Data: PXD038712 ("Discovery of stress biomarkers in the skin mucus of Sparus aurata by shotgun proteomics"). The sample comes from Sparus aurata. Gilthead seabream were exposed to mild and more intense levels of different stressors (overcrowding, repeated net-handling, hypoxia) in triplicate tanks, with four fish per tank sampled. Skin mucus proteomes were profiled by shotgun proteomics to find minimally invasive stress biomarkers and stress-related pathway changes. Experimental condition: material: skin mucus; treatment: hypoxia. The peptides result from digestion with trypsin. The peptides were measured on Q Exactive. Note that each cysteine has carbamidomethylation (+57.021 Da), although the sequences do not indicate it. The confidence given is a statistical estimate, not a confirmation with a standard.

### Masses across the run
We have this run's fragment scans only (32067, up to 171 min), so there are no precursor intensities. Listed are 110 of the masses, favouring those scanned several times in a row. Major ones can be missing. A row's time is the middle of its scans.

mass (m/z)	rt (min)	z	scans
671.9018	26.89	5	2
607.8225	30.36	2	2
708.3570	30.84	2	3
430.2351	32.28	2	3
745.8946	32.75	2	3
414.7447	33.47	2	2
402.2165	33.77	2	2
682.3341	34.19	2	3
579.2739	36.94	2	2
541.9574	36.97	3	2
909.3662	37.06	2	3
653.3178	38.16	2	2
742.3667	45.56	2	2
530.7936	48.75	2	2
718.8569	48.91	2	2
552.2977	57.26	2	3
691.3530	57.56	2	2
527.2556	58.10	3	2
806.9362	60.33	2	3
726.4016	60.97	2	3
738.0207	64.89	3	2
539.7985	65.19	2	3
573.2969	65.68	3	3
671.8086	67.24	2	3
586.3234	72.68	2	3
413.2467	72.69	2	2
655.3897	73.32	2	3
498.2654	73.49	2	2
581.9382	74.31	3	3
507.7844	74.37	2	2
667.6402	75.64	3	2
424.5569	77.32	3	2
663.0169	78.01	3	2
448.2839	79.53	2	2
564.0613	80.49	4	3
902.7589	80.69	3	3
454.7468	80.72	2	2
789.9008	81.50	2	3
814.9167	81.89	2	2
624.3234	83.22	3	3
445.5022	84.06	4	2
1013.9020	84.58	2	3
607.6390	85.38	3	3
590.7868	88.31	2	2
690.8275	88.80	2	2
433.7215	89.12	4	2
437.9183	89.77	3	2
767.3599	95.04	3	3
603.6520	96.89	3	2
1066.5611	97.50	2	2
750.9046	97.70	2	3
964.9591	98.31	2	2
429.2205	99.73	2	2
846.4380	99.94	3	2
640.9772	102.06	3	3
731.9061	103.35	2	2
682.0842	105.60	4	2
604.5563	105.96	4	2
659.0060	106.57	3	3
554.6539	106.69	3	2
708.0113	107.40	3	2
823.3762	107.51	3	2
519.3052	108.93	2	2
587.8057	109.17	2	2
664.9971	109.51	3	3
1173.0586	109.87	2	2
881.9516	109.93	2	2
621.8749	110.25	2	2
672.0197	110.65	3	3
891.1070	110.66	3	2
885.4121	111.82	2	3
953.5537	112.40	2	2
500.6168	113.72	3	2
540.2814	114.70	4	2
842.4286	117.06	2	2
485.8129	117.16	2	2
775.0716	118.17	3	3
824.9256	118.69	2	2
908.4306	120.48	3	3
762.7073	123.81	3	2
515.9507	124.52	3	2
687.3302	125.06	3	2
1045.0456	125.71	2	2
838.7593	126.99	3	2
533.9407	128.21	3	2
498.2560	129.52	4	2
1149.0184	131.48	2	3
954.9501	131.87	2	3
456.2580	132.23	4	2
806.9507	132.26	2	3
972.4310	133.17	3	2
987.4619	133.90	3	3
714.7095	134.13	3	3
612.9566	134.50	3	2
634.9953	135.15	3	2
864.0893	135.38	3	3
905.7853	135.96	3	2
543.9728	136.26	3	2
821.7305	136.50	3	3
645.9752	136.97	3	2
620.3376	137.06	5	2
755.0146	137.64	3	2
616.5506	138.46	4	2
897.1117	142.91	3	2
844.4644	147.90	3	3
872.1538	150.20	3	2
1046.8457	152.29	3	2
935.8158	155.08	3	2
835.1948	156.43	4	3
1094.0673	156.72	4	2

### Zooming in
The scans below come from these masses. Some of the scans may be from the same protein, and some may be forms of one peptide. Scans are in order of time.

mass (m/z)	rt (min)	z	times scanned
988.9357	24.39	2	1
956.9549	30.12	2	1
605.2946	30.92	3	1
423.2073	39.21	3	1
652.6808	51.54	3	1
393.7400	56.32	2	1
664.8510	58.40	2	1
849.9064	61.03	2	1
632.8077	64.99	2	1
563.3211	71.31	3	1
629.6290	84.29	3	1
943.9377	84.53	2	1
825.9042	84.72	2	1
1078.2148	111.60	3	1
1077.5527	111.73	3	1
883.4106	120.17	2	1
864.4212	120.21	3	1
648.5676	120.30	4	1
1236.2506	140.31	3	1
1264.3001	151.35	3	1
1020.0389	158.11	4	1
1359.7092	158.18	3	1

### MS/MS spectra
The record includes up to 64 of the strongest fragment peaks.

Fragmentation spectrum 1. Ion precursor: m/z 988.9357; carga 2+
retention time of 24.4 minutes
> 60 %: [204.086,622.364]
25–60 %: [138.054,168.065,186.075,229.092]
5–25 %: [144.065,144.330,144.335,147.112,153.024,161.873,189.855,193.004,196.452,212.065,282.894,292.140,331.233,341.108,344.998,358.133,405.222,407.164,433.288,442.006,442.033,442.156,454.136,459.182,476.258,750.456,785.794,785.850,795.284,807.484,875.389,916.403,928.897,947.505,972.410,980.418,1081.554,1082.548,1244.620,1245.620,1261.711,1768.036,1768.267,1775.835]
Peptide call: NNETNCYNCGKPGHLAK (99%)
From: CCHC-type zinc finger, nucleic acid binding protein a (ZCCHC13, A0A671VZK3)
Assignments: 147.112 y1, 331.233 y3, 622.364 y6, 750.456 y7, 807.484 y8, 1081.554 y10, 1244.620 y11, 229.092 b2, 358.133 b3, 459.182 b4, 212.065 b2-NH3, 341.108 b3-NH3, 442.156 b4-NH3, 980.418 precursor-NH3++, 292.140 internal-PGH, 405.222 internal-PGHL, 476.258 internal-PGHLA, 1245.620 y11 isotope

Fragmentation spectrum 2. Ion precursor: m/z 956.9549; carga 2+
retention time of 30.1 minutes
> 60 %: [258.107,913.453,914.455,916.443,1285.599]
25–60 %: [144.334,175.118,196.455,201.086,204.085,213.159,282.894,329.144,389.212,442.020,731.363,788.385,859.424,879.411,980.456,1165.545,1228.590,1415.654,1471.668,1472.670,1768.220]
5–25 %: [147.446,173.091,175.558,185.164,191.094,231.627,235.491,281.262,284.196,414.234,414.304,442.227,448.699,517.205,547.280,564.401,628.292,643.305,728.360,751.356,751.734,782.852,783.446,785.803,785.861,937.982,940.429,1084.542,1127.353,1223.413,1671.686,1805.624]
Peptide call: AGEALGEGPSQGAGPSGTGGGAK (99%)
From: Ubiquitin carboxyl-terminal hydrolase 34 (USP34, A0A671TEF9)
Assignments: 389.212 y5, 547.280 y7, 731.363 y9, 788.385 y10, 859.424 y11, 916.443 y12, 1228.590 y15, 1285.599 y16, 643.305 y16++, 1471.668 y18, 258.107 b3, 329.144 b4, 442.227 b5, 628.292 b7, 414.234 a5, 1472.670 y18 isotope

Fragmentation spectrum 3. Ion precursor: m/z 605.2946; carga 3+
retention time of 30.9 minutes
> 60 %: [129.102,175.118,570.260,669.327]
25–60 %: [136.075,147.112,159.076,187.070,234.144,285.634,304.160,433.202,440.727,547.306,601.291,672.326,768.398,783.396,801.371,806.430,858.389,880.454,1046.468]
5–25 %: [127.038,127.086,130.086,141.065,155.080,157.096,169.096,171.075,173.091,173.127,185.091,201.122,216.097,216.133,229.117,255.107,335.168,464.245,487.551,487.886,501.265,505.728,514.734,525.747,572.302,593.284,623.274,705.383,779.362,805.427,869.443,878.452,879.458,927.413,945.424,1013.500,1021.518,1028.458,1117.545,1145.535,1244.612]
Peptide call: TRLDDAEGSTVVHEER (99%)
From: TAP binding protein like (tapbpl, A0A671WL64)
Assignments: 175.118 y1, 304.160 y2, 433.202 y3, 570.260 y4, 285.634 y4++, 669.327 y5, 335.168 y5++, 768.398 y6, 869.443 y7, 1013.500 y9, 601.291 b5, 672.326 b6, 801.371 b7, 858.389 b8, 945.424 b9, 1046.468 b10, 1145.535 b11, 1244.612 b12, 927.413 b9-H2O, 1028.458 b10-H2O, 514.734 b10-H2O++, 1117.545 a11, 159.076 internal-DA-CO, 173.127 internal-TV-CO, 187.070 internal-DA, 201.122 internal-TV, 229.117 internal-LD

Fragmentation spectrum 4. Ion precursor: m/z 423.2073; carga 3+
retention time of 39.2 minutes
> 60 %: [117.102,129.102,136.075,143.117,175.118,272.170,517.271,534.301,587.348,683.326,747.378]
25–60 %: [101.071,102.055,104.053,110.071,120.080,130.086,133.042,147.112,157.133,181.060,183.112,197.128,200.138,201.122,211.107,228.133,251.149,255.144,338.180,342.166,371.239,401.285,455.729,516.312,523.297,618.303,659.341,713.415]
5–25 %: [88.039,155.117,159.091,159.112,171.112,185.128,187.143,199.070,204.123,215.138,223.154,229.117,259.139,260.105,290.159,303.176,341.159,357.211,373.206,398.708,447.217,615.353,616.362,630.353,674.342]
Peptide call: EDLNLCGYRK (99%)
From: Twinfilin-1 (TWF1, A0A671YCK4)
Assignments: 147.112 y1, 523.297 y4, 683.326 y5, 342.166 y5++, 398.708 y6++, 455.729 y7++, 129.102 y1-H2O, 130.086 y1-NH3, 447.217 y7-NH3++, 102.055 a1, 88.039 imm D, 133.042 imm C(cam), 136.075 imm Y

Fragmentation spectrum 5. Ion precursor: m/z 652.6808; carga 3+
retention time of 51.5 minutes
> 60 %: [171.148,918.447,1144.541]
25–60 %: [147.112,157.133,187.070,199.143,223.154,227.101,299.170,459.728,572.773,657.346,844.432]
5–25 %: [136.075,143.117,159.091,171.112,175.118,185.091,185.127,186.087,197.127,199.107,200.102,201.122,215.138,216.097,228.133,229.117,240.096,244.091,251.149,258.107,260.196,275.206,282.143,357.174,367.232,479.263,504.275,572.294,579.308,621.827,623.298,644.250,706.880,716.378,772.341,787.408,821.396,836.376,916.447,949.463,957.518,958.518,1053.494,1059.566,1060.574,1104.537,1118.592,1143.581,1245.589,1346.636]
Peptide call: VVQGLLTTPEPSQDTDKK (90%)
From: NACHT, LRR and PYD domains-containing protein 5-like (LOC115590254, A0A671TNV9)
Assignments: 147.112 y1, 275.206 y2, 821.396 y7, 918.447 y8, 459.728 y8++, 1144.541 y10, 572.773 y10++, 1245.589 y11, 623.298 y11++, 1346.636 y12, 199.143 b2, 171.148 a2, 299.170 internal-QGL, 644.250 internal-PSQDTD
Probable second peptide in the scan: ETGEEVAVGELGAGGGGAGGRK (3+, m/z 653.33): 716.378 y9, 787.408 y10, 844.432 y11, 957.518 y12, 1143.581 y14

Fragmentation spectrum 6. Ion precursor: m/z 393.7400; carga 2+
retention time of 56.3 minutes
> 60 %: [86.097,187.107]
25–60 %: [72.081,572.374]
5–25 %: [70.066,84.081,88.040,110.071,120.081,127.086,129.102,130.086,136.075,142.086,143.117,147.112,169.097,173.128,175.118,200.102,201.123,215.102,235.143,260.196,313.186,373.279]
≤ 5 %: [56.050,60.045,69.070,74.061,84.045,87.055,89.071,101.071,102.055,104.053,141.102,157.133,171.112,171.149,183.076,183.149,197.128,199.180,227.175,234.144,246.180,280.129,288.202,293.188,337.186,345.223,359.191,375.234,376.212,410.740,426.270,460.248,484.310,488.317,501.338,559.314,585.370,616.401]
Peptide call: DVAQLIK (98%)
From: 2',3'-cyclic-nucleotide 3'-phosphodiesterase (cnp, A0A671XM69)
Assignments: 147.112 y1, 260.196 y2, 373.279 y3, 501.338 y4, 572.374 y5, 215.102 b2, 129.102 y1-H2O, 130.086 y1-NH3, 484.310 y4-NH3, 88.040 a1, 187.107 a2, 143.117 internal-VA-CO, 171.112 internal-VA, 199.180 internal-LI-CO, 200.102 internal-AQ, 227.175 internal-LI, 313.186 internal-AQL, 426.270 internal-AQLI, 72.081 imm V, 84.045 imm Q-NH3, 84.081 imm K-NH3, 86.097 imm L/I, 101.071 imm Q

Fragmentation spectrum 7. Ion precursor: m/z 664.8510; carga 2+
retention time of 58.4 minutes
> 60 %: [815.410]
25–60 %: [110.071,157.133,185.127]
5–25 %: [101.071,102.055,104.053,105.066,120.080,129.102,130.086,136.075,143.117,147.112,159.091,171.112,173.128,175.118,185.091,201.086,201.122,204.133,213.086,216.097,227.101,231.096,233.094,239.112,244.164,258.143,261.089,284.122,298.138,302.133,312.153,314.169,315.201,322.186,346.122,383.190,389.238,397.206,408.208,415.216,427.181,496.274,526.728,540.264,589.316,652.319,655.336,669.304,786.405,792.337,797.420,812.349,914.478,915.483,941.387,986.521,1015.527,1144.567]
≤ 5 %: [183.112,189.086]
Peptide call: LAETVPEAELEK (99%)
From: 2',3'-cyclic-nucleotide 3'-phosphodiesterase (cnp, A0A671XM69)
Assignments: 147.112 y1, 389.238 y3, 589.316 y5, 815.410 y7, 408.208 y7++, 914.478 y8, 1015.527 y9, 1144.567 y10, 185.127 b2, 314.169 b3, 415.216 b4, 129.102 y1-H2O, 130.086 y1-NH3, 258.143 y2-H2O, 397.206 b4-H2O, 496.274 b5-H2O, 157.133 a2, 284.122 internal-AET-H2O, 298.138 internal-PEA, 302.133 internal-AET, 427.181 internal-PEAE, 540.264 internal-PEAEL, 669.304 internal-PEAELE, 102.055 imm E, 915.483 y8 isotope

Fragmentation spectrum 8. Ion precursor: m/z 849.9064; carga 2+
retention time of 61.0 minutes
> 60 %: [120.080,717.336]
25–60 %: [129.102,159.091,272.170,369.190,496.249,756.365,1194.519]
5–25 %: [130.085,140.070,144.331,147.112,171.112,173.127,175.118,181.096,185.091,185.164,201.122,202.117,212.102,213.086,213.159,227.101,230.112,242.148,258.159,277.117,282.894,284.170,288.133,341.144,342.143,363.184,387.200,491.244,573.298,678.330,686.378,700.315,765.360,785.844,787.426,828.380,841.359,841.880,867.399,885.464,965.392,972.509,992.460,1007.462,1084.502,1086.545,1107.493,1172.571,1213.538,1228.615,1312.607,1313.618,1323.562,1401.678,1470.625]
Peptide call: VTWVEAEQPYPDHK (99%)
From: NACHT, LRR and PYD domains-containing protein 5-like (LOC115590254, A0A671TNV9)
Assignments: 147.112 y1, 284.170 y2, 496.249 y4, 756.365 y6, 1084.502 y9, 1213.538 y10, 1312.607 y11, 201.122 b2, 387.200 b3, 129.102 y1-H2O, 130.085 y1-NH3, 867.399 y7-NH3, 369.190 b3-H2O, 173.127 a2, 159.091 imm W, 1313.618 y11 isotope
Probable second peptide in the scan: QTFESDFQPENTEK (2+, m/z 850.37): 230.112 b2, 491.244 y4, 717.336 y6, 992.460 y8, 1107.493 y9, 1194.519 y10, 1323.562 y11, 1470.625 y12

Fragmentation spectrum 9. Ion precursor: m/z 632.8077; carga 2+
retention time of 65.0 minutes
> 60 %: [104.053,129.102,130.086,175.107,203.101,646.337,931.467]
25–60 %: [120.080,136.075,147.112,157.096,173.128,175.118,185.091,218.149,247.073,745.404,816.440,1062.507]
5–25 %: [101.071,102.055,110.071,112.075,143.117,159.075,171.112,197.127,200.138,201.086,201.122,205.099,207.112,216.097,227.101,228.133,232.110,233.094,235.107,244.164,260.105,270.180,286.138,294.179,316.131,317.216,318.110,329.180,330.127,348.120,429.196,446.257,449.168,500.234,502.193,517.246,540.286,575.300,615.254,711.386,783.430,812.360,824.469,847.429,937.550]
Peptide call: TTMDAVAEEVAK (99%)
From: 2',3'-cyclic-nucleotide 3'-phosphodiesterase (cnp, A0A671XM69)
Assignments: 147.112 y1, 218.149 y2, 317.216 y3, 446.257 y4, 575.300 y5, 646.337 y6, 745.404 y7, 816.440 y8, 931.467 y9, 1062.507 y10, 203.101 b2, 449.168 b4, 129.102 y1-H2O, 130.086 y1-NH3, 200.138 y2-H2O, 201.122 y2-NH3, 185.091 b2-H2O, 316.131 b3-H2O, 502.193 b5-H2O, 175.107 a2, 143.117 internal-AV-CO, 171.112 internal-AV, 201.086 internal-AE, 205.099 internal-TM-CO, 233.094 internal-TM, 247.073 internal-MD, 286.138 internal-DAV, 318.110 internal-MDA, 330.127 internal-AEE, 348.120 internal-TMD, 429.196 internal-VAEE, 102.055 imm E, 104.053 imm M

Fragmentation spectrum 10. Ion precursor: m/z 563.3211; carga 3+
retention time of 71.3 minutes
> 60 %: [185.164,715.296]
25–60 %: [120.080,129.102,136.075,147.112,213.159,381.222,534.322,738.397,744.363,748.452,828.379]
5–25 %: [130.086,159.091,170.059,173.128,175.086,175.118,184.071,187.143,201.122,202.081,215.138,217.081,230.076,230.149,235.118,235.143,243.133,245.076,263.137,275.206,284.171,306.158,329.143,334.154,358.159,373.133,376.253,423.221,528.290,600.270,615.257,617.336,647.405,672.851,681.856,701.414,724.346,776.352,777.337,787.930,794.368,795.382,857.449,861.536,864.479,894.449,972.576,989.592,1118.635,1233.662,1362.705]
Peptide call: IVIEDEQLTLGTTKK (99%)
From: Twinfilin-1 (TWF1, A0A671YCK4)
Assignments: 147.112 y1, 275.206 y2, 376.253 y3, 534.322 y5, 647.405 y6, 748.452 y7, 861.536 y8, 989.592 y9, 1118.635 y10, 1233.662 y11, 617.336 y11++, 1362.705 y12, 681.856 y12++, 738.397 y13++, 787.930 y14++, 213.159 b2, 129.102 y1-H2O, 130.086 y1-NH3, 230.149 y4-H2O++, 972.576 y9-NH3, 672.851 y12-H2O++, 185.164 a2, 358.159 internal-IED, 373.133 internal-DEQ

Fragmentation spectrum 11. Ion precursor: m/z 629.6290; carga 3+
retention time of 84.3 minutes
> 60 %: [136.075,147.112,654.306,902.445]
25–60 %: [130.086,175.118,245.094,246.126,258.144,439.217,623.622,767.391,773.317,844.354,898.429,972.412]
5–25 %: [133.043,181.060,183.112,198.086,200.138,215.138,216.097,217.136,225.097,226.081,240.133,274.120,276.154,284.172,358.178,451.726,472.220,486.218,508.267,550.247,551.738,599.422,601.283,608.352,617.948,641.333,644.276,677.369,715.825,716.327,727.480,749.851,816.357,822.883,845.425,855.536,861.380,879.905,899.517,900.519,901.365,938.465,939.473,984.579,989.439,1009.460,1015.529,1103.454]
Peptide call: QNFDREAQMLSQYEK (99%)
From: Rapunzel 5 (rpz5, A0A671W2N1)
Assignments: 147.112 y1, 276.154 y2, 439.217 y3, 654.306 y5, 767.391 y6, 898.429 y7, 822.883 y13++, 879.905 y14++, 861.380 b7, 989.439 b8, 130.086 y1-NH3, 258.144 y2-H2O, 550.247 y4-NH3, 1009.460 y8-NH3, 225.097 b2-H2O, 226.081 b2-NH3, 644.276 b5-NH3, 773.317 b6-NH3, 844.354 b7-NH3, 972.412 b8-NH3, 486.218 b8-H2O++, 1103.454 b9-NH3, 551.738 b9-H2O++, 715.825 b12-H2O++, 623.622 precursor-H2O+++, 198.086 internal-SQ-H2O, 216.097 internal-SQ, 136.075 imm Y, 716.327 b12-H2O++ isotope

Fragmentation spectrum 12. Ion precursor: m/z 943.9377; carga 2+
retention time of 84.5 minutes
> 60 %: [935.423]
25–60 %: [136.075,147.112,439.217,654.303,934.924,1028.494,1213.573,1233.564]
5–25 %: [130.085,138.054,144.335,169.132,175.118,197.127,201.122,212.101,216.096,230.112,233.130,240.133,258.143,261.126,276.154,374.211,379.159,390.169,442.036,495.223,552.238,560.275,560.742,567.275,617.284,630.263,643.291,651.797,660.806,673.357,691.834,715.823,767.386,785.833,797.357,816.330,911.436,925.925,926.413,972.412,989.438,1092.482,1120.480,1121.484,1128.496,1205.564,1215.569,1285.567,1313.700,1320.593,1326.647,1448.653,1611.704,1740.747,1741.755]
Same neutral mass as scan 11, at another charge and at about the same time. Recurring here: that scan's b8, y1, y2, y3, y5 and y6.
Peptide call: QNFDREAQMLSQYEK (99%)
From: Rapunzel 5 (rpz5, A0A671W2N1)
Assignments: 147.112 y1, 276.154 y2, 439.217 y3, 567.275 y4, 654.303 y5, 767.386 y6, 691.834 y11++, 989.438 b8, 495.223 b8++, 1120.480 b9, 560.742 b9++, 1233.564 b10, 617.284 b10++, 1320.593 b11, 660.806 b11++, 1448.653 b12, 1611.704 b13, 1740.747 b14, 130.085 y1-NH3, 258.143 y2-H2O, 643.291 b5-H2O, 972.412 b8-NH3, 651.797 b11-H2O++, 715.823 b12-H2O++, 797.357 b13-H2O++, 1092.482 a9, 1205.564 a10, 934.924 precursor-H2O++, 935.423 precursor-NH3++, 201.122 internal-LS, 216.096 internal-SQ, 379.159 internal-SQY, 136.075 imm Y, 1121.484 b9 isotope, 1741.755 b14 isotope

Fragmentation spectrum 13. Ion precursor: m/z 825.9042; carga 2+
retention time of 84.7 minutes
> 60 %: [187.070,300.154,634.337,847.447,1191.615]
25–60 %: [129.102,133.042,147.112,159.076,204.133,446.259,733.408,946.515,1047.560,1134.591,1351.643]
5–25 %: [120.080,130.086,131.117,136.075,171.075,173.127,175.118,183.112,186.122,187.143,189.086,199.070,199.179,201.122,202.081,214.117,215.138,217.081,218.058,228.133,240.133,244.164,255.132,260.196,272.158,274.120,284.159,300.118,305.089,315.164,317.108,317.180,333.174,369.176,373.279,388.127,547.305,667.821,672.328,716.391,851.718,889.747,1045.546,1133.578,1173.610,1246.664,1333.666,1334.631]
Peptide call: DALCGSTVNVSTLEGK (99%)
From: DnaJ heat shock protein family (Hsp40) member B1b (dnajb1b, A0A671WZC5)
Assignments: 147.112 y1, 204.133 y2, 333.174 y3, 446.259 y4, 547.305 y5, 634.337 y6, 733.408 y7, 847.447 y8, 946.515 y9, 1047.560 y10, 1134.591 y11, 1191.615 y12, 1351.643 y13, 187.070 b2, 300.154 b3, 129.102 y1-H2O, 130.086 y1-NH3, 186.122 y2-H2O, 315.164 y3-H2O, 1173.610 y12-H2O, 159.076 a2, 272.158 a3, 171.075 internal-ST-H2O, 173.127 internal-TV-CO, 183.112 internal-TV-H2O, 187.143 internal-TL-CO, 189.086 internal-ST, 201.122 internal-TV, 214.117 internal-VN, 215.138 internal-TL, 218.058 internal-CG, 274.120 internal-LC, 305.089 internal-CGS, 133.042 imm C(cam)

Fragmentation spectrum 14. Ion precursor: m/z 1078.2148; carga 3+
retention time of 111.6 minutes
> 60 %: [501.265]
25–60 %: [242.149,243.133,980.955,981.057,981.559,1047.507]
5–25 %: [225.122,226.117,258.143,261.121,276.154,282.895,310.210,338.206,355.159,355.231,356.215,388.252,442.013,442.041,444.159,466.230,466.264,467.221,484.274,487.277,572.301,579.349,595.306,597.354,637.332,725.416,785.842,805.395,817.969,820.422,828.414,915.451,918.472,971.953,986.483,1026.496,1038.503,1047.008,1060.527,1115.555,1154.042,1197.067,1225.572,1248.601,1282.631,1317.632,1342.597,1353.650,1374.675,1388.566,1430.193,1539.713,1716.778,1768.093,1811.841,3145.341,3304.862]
Peptide call: ELLQIAGISPHGNALGASMQQQASQQAPQEK at M+2 (90%)
From: Caseinolytic mitochondrial matrix peptidase chaperone subunit X (CLPX, A0A671V912)
Assignments: 276.154 y2, 501.265 y4, 572.301 y5, 828.414 y7, 915.451 y8, 986.483 y9, 1716.778 y16, 1197.067 y23++, 1317.632 y26++, 243.133 b2, 356.215 b3, 484.274 b4, 597.354 b5, 725.416 b7, 258.143 y2-H2O, 1225.572 y11-NH3, 1353.650 y12-NH3, 1811.841 y17-H2O, 225.122 b2-H2O, 338.206 b3-H2O, 466.264 b4-H2O, 579.349 b5-H2O, 226.117 internal-PQ, 242.149 internal-LQ, 355.159 internal-PQE, 355.231 internal-LLQ

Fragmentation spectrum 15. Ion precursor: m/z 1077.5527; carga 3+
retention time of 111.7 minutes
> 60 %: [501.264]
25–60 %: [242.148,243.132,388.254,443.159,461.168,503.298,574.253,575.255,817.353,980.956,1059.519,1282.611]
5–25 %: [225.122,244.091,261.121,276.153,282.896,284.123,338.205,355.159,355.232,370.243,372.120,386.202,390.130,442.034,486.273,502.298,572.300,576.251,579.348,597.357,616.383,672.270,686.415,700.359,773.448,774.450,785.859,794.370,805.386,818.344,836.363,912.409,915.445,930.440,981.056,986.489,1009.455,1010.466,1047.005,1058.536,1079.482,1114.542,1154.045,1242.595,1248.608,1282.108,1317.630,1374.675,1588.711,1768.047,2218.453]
Peptide call: ELLQIAGISPHGNALGASMQQQASQQAPQEK (90%)
From: Caseinolytic mitochondrial matrix peptidase chaperone subunit X (CLPX, A0A671V912)
Assignments: 276.153 y2, 501.264 y4, 572.300 y5, 700.359 y6, 915.445 y8, 986.489 y9, 1114.542 y10, 1242.595 y11, 1588.711 y14, 1282.108 y25++, 1317.630 y26++, 243.132 b2, 597.357 b5, 386.202 y3-H2O, 785.859 y14-H2O++, 225.122 b2-H2O, 338.205 b3-H2O, 579.348 b5-H2O, 242.148 internal-IAG, 355.159 internal-PQE, 355.232 internal-LLQ, 1282.611 y25++ isotope

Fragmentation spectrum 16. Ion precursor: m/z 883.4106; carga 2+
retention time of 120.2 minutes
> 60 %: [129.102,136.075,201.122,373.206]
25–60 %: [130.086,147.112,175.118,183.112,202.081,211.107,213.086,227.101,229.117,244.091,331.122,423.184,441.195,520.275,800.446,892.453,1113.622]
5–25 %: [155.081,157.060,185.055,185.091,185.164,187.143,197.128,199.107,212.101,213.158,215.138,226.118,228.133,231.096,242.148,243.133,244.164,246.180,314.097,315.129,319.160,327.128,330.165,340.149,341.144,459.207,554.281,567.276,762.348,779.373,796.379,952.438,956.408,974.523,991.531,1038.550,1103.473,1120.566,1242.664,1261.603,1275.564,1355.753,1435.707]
Peptide call: SNESDLEVIQMFPEK (90%)
From: Apoptosis-inducing factor 1, mitochondrial (AIFM1, A0A671W916)
Assignments: 147.112 y1, 373.206 y3, 520.275 y4, 779.373 y6, 892.453 y7, 991.531 y8, 1120.566 y9, 1435.707 y12, 202.081 b2, 331.122 b3, 129.102 y1-H2O, 130.086 y1-NH3, 762.348 y6-NH3, 185.055 b2-NH3, 314.097 b3-NH3

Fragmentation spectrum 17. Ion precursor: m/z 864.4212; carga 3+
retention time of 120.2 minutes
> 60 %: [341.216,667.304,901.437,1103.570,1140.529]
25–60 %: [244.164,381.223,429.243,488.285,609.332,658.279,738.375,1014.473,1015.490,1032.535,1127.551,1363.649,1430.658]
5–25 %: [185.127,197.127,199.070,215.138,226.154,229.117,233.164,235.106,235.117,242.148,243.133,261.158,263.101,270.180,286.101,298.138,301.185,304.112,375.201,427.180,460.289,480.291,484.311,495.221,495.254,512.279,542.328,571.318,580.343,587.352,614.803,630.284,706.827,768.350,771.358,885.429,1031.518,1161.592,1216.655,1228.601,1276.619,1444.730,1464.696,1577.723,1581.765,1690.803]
Peptide call: KLEIDNGDELTSDFLYEEVHPK (99%)
From: Twinfilin-1 (TWF1, A0A671YCK4)
Assignments: 244.164 y2, 381.223 y3, 480.291 y4, 609.332 y5, 738.375 y6, 901.437 y7, 1161.592 y9, 1276.619 y10, 1363.649 y11, 1464.696 y12, 484.311 b4, 885.429 b8, 1014.473 b9, 1127.551 b10, 1228.601 b11, 614.803 b11++, 1430.658 b13, 1577.723 b14, 1690.803 b15, 226.154 y2-H2O, 706.827 b13-H2O++, 286.101 internal-TSD-H2O, 304.112 internal-TSD, 495.221 internal-EEVH
Probable second peptide in the scan: LAVNNIAGIEEVNMIK (2+, m/z 864.47): 185.127 b2, 512.279 b5, 1032.535 y9, 1103.570 y10, 1216.655 y11, 1444.730 y13

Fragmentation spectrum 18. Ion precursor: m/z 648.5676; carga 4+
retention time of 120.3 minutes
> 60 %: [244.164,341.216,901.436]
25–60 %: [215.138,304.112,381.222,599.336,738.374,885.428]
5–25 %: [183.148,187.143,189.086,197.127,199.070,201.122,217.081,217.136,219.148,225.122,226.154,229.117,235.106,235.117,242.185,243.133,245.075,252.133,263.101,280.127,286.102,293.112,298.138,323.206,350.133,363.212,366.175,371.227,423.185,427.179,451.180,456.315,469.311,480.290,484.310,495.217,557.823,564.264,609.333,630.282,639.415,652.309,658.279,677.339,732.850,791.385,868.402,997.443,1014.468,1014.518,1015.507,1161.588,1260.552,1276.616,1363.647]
The same neutral mass as scan 17, at another charge and at about the same time. Shared peaks include that scan's y3, y4, y5, y6, y7, y9, y10 and y11.
Peptide call: KLEIDNGDELTSDFLYEEVHPK (99%)
From: Twinfilin-1 (TWF1, A0A671YCK4)
Assignments: 244.164 y2, 381.222 y3, 480.290 y4, 609.333 y5, 738.374 y6, 901.436 y7, 1014.518 y8, 1161.588 y9, 1276.616 y10, 1363.647 y11, 732.850 y12++, 242.185 b2, 371.227 b3, 484.310 b4, 599.336 b5, 885.428 b8, 1014.468 b9, 226.154 y2-H2O, 363.212 y3-H2O, 868.402 b8-NH3, 997.443 b9-NH3, 456.315 a4, 187.143 internal-LT-CO, 189.086 internal-TS, 197.127 internal-LT-H2O, 201.122 internal-ID-CO, 215.138 internal-LT, 217.081 internal-DE-CO, 225.122 internal-LE-H2O, 229.117 internal-ID, 235.106 internal-DF-CO, 235.117 internal-HP, 243.133 internal-LE, 245.075 internal-DE, 263.101 internal-DF, 286.102 internal-TSD-H2O, 293.112 internal-YE, 304.112 internal-TSD, 350.133 internal-SDF, 366.175 internal-EVH, 451.180 internal-TSDF, 495.217 internal-EEVH

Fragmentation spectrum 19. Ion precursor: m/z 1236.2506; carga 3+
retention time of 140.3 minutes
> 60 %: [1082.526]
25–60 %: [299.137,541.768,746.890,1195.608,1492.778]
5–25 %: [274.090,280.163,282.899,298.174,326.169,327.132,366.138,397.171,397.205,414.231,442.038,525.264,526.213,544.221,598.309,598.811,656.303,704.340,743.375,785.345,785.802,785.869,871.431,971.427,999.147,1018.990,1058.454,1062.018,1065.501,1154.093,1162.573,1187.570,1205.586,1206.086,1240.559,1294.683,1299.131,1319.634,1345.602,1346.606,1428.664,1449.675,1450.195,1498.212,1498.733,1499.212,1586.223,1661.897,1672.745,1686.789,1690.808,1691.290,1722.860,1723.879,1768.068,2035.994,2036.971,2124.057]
Peptide call: YYPLDAQMEWSSLSPTDTEPTVLPNQGSLSSHR (90%)
From: TAP binding protein like (tapbpl, A0A671WL64)
Assignments: 743.375 y7, 871.431 y8, 1082.526 y10, 541.768 y10++, 1195.608 y11, 598.309 y11++, 1294.683 y12, 1492.778 y14, 746.890 y14++, 1722.860 y16, 2035.994 y19, 1062.018 y20++, 1205.586 y23++, 1428.664 y26++, 1690.808 y31++, 327.132 b2, 1065.501 y10-NH3, 299.137 a2, 280.163 internal-LSP-H2O, 298.174 internal-LSP, 326.169 internal-PLD, 397.205 internal-PLDA, 525.264 internal-PLDAQ, 544.221 internal-PTDTE, 656.303 internal-PLDAQM, 598.811 y11++ isotope, 1206.086 y23++ isotope

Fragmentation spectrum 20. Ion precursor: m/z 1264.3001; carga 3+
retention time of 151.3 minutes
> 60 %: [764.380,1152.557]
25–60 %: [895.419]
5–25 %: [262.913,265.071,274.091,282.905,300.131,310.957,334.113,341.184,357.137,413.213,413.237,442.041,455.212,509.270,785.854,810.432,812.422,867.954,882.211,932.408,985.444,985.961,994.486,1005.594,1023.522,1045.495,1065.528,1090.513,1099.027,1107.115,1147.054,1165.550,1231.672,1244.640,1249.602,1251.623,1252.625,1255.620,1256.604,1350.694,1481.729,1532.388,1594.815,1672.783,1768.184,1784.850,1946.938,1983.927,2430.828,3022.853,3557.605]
Peptide call: VVLNDRDPNEPGSDYINANIIMVVSAVMPELDYK (90%)
From: Tyrosine-protein phosphatase non-receptor type (PTPN11, A0A671UNA0)
Assignments: 764.380 y6, 895.419 y7, 994.486 y8, 1065.528 y9, 1251.623 y11, 1350.694 y12, 1481.729 y13, 1594.815 y14, 812.422 b7, 1023.522 b9, 1152.557 b10, 1249.602 b11, 1784.850 b16, 1099.027 b20++, 1090.513 b20-NH3++, 1147.054 b21-NH3++, 300.131 internal-NAN, 357.137 internal-PGSD, 413.213 internal-INAN, 455.212 internal-PELD, 1252.625 y11 isotope

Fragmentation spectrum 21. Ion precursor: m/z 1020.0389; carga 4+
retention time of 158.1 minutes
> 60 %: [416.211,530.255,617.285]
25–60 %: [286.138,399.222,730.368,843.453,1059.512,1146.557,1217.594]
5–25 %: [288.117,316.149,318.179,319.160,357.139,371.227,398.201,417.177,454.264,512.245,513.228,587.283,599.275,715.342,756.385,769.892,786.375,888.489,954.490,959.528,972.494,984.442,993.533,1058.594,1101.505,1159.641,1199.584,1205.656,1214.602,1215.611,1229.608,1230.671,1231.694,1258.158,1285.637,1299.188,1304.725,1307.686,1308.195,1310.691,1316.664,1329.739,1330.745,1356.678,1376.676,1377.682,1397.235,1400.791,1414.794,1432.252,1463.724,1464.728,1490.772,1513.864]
Peptide call: GVEIMGQASEVLAATVGQLHPILEAVFVASSELLSNPDGK (99%)
From: Rapunzel 5 (rpz5, A0A671W2N1)
Assignments: 319.160 y3, 416.211 y4, 617.285 y6, 730.368 y7, 843.453 y8, 972.494 y9, 1146.557 y11, 1217.594 y12, 1316.664 y13, 1463.724 y14, 1310.691 y25++, 1432.252 y28++, 286.138 b3, 399.222 b4, 587.283 b6, 715.342 b7, 786.375 b8, 1214.602 b12, 1285.637 b13, 1356.678 b14, 1258.158 b25++, 1307.686 b26++, 398.201 y4-H2O, 513.228 y5-NH3, 599.275 y6-H2O, 954.490 y9-H2O, 1199.584 y12-H2O, 512.245 b5-H2O, 984.442 b10-H2O, 1299.188 b26-NH3++, 371.227 a4, 288.117 internal-ASE, 316.149 internal-SEV, 318.179 internal-AVF, 1215.611 b12 isotope, 1464.728 y14 isotope

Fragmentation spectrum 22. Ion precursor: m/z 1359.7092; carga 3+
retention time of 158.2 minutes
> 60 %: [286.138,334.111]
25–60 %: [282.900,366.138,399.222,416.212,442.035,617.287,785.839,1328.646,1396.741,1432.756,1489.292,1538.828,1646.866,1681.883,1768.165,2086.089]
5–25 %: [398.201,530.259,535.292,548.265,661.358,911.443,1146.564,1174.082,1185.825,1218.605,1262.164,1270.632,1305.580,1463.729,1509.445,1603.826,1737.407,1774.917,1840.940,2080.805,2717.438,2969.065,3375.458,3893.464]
The same neutral mass as scan 21, at another charge and at about the same time. Recurring here: that scan's b3, b4, y4, y6, y11 and y14.
Peptide call: GVEIMGQASEVLAATVGQLHPILEAVFVASSELLSNPDGK (90%)
From: Rapunzel 5 (rpz5, A0A671W2N1)
Assignments: 416.212 y4, 617.287 y6, 1146.564 y11, 1463.729 y14, 2086.089 y20, 1396.741 y27++, 1681.883 y33++, 286.138 b3, 399.222 b4, 530.259 b5, 398.201 y4-H2O, 1737.407 y34-NH3++

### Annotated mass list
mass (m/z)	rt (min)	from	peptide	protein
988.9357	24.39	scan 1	NNETNCYNCGKPGHLAK	ZCCHC13
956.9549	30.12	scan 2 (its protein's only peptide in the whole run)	AGEALGEGPSQGAGPSGTGGGAK	USP34 (rests on one peptide)
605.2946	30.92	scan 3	TRLDDAEGSTVVHEER	tapbpl
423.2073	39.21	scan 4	EDLNLCGYRK	TWF1
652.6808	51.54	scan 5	VVQGLLTTPEPSQDTDKK	NACHT, LRR and PYD domains-containing protein 5-like (A0A671TNV9)
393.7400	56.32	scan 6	DVAQLIK	cnp
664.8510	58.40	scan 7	LAETVPEAELEK	cnp
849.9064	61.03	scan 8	VTWVEAEQPYPDHK	NACHT, LRR and PYD domains-containing protein 5-like (A0A671TNV9)
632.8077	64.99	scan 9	TTMDAVAEEVAK	cnp
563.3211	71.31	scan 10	IVIEDEQLTLGTTKK	TWF1
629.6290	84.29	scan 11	QNFDREAQMLSQYEK	rpz5
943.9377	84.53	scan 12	QNFDREAQMLSQYEK	rpz5
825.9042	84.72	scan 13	DALCGSTVNVSTLEGK	dnajb1b
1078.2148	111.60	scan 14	ELLQIAGISPHGNALGASMQQQASQQAPQEK at M+2	CLPX
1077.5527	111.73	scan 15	ELLQIAGISPHGNALGASMQQQASQQAPQEK	CLPX
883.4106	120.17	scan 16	SNESDLEVIQMFPEK	AIFM1
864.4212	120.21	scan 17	KLEIDNGDELTSDFLYEEVHPK	TWF1
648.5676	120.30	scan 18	KLEIDNGDELTSDFLYEEVHPK	TWF1
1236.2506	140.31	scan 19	YYPLDAQMEWSSLSPTDTEPTVLPNQGSLSSHR	tapbpl
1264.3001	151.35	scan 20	VVLNDRDPNEPGSDYINANIIMVVSAVMPELDYK	PTPN11
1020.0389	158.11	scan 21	GVEIMGQASEVLAATVGQLHPILEAVFVASSELLSNPDGK	rpz5
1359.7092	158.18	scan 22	GVEIMGQASEVLAATVGQLHPILEAVFVASSELLSNPDGK	rpz5

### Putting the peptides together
- Scans 3 and 19: 2 peptides of TAP binding protein like (tapbpl, A0A671WL64). These scans cover residues 235-250 and 330-362 of its 433 residues.
- Scans 4, 10, 17 and 18: 3 peptides of Twinfilin-1 (TWF1, A0A671YCK4). These scans cover residues 31-45, 128-137 and 295-316 of its 350 residues.
- Scans 5 and 8: 2 peptides of NACHT, LRR and PYD domains-containing protein 5-like (LOC115590254, A0A671TNV9). These scans cover residues 585-602 and 857-870 of its 1010 residues.
- Scans 6, 7 and 9: 3 peptides of 2',3'-cyclic-nucleotide 3'-phosphodiesterase (cnp, A0A671XM69). These scans cover residues 155-166, 202-213 and 473-479 of its 734 residues.
- Scans 11, 12, 21 and 22: 2 peptides of Rapunzel 5 (rpz5, A0A671W2N1). These scans cover residues 18-57 and 95-109 of its 393 residues.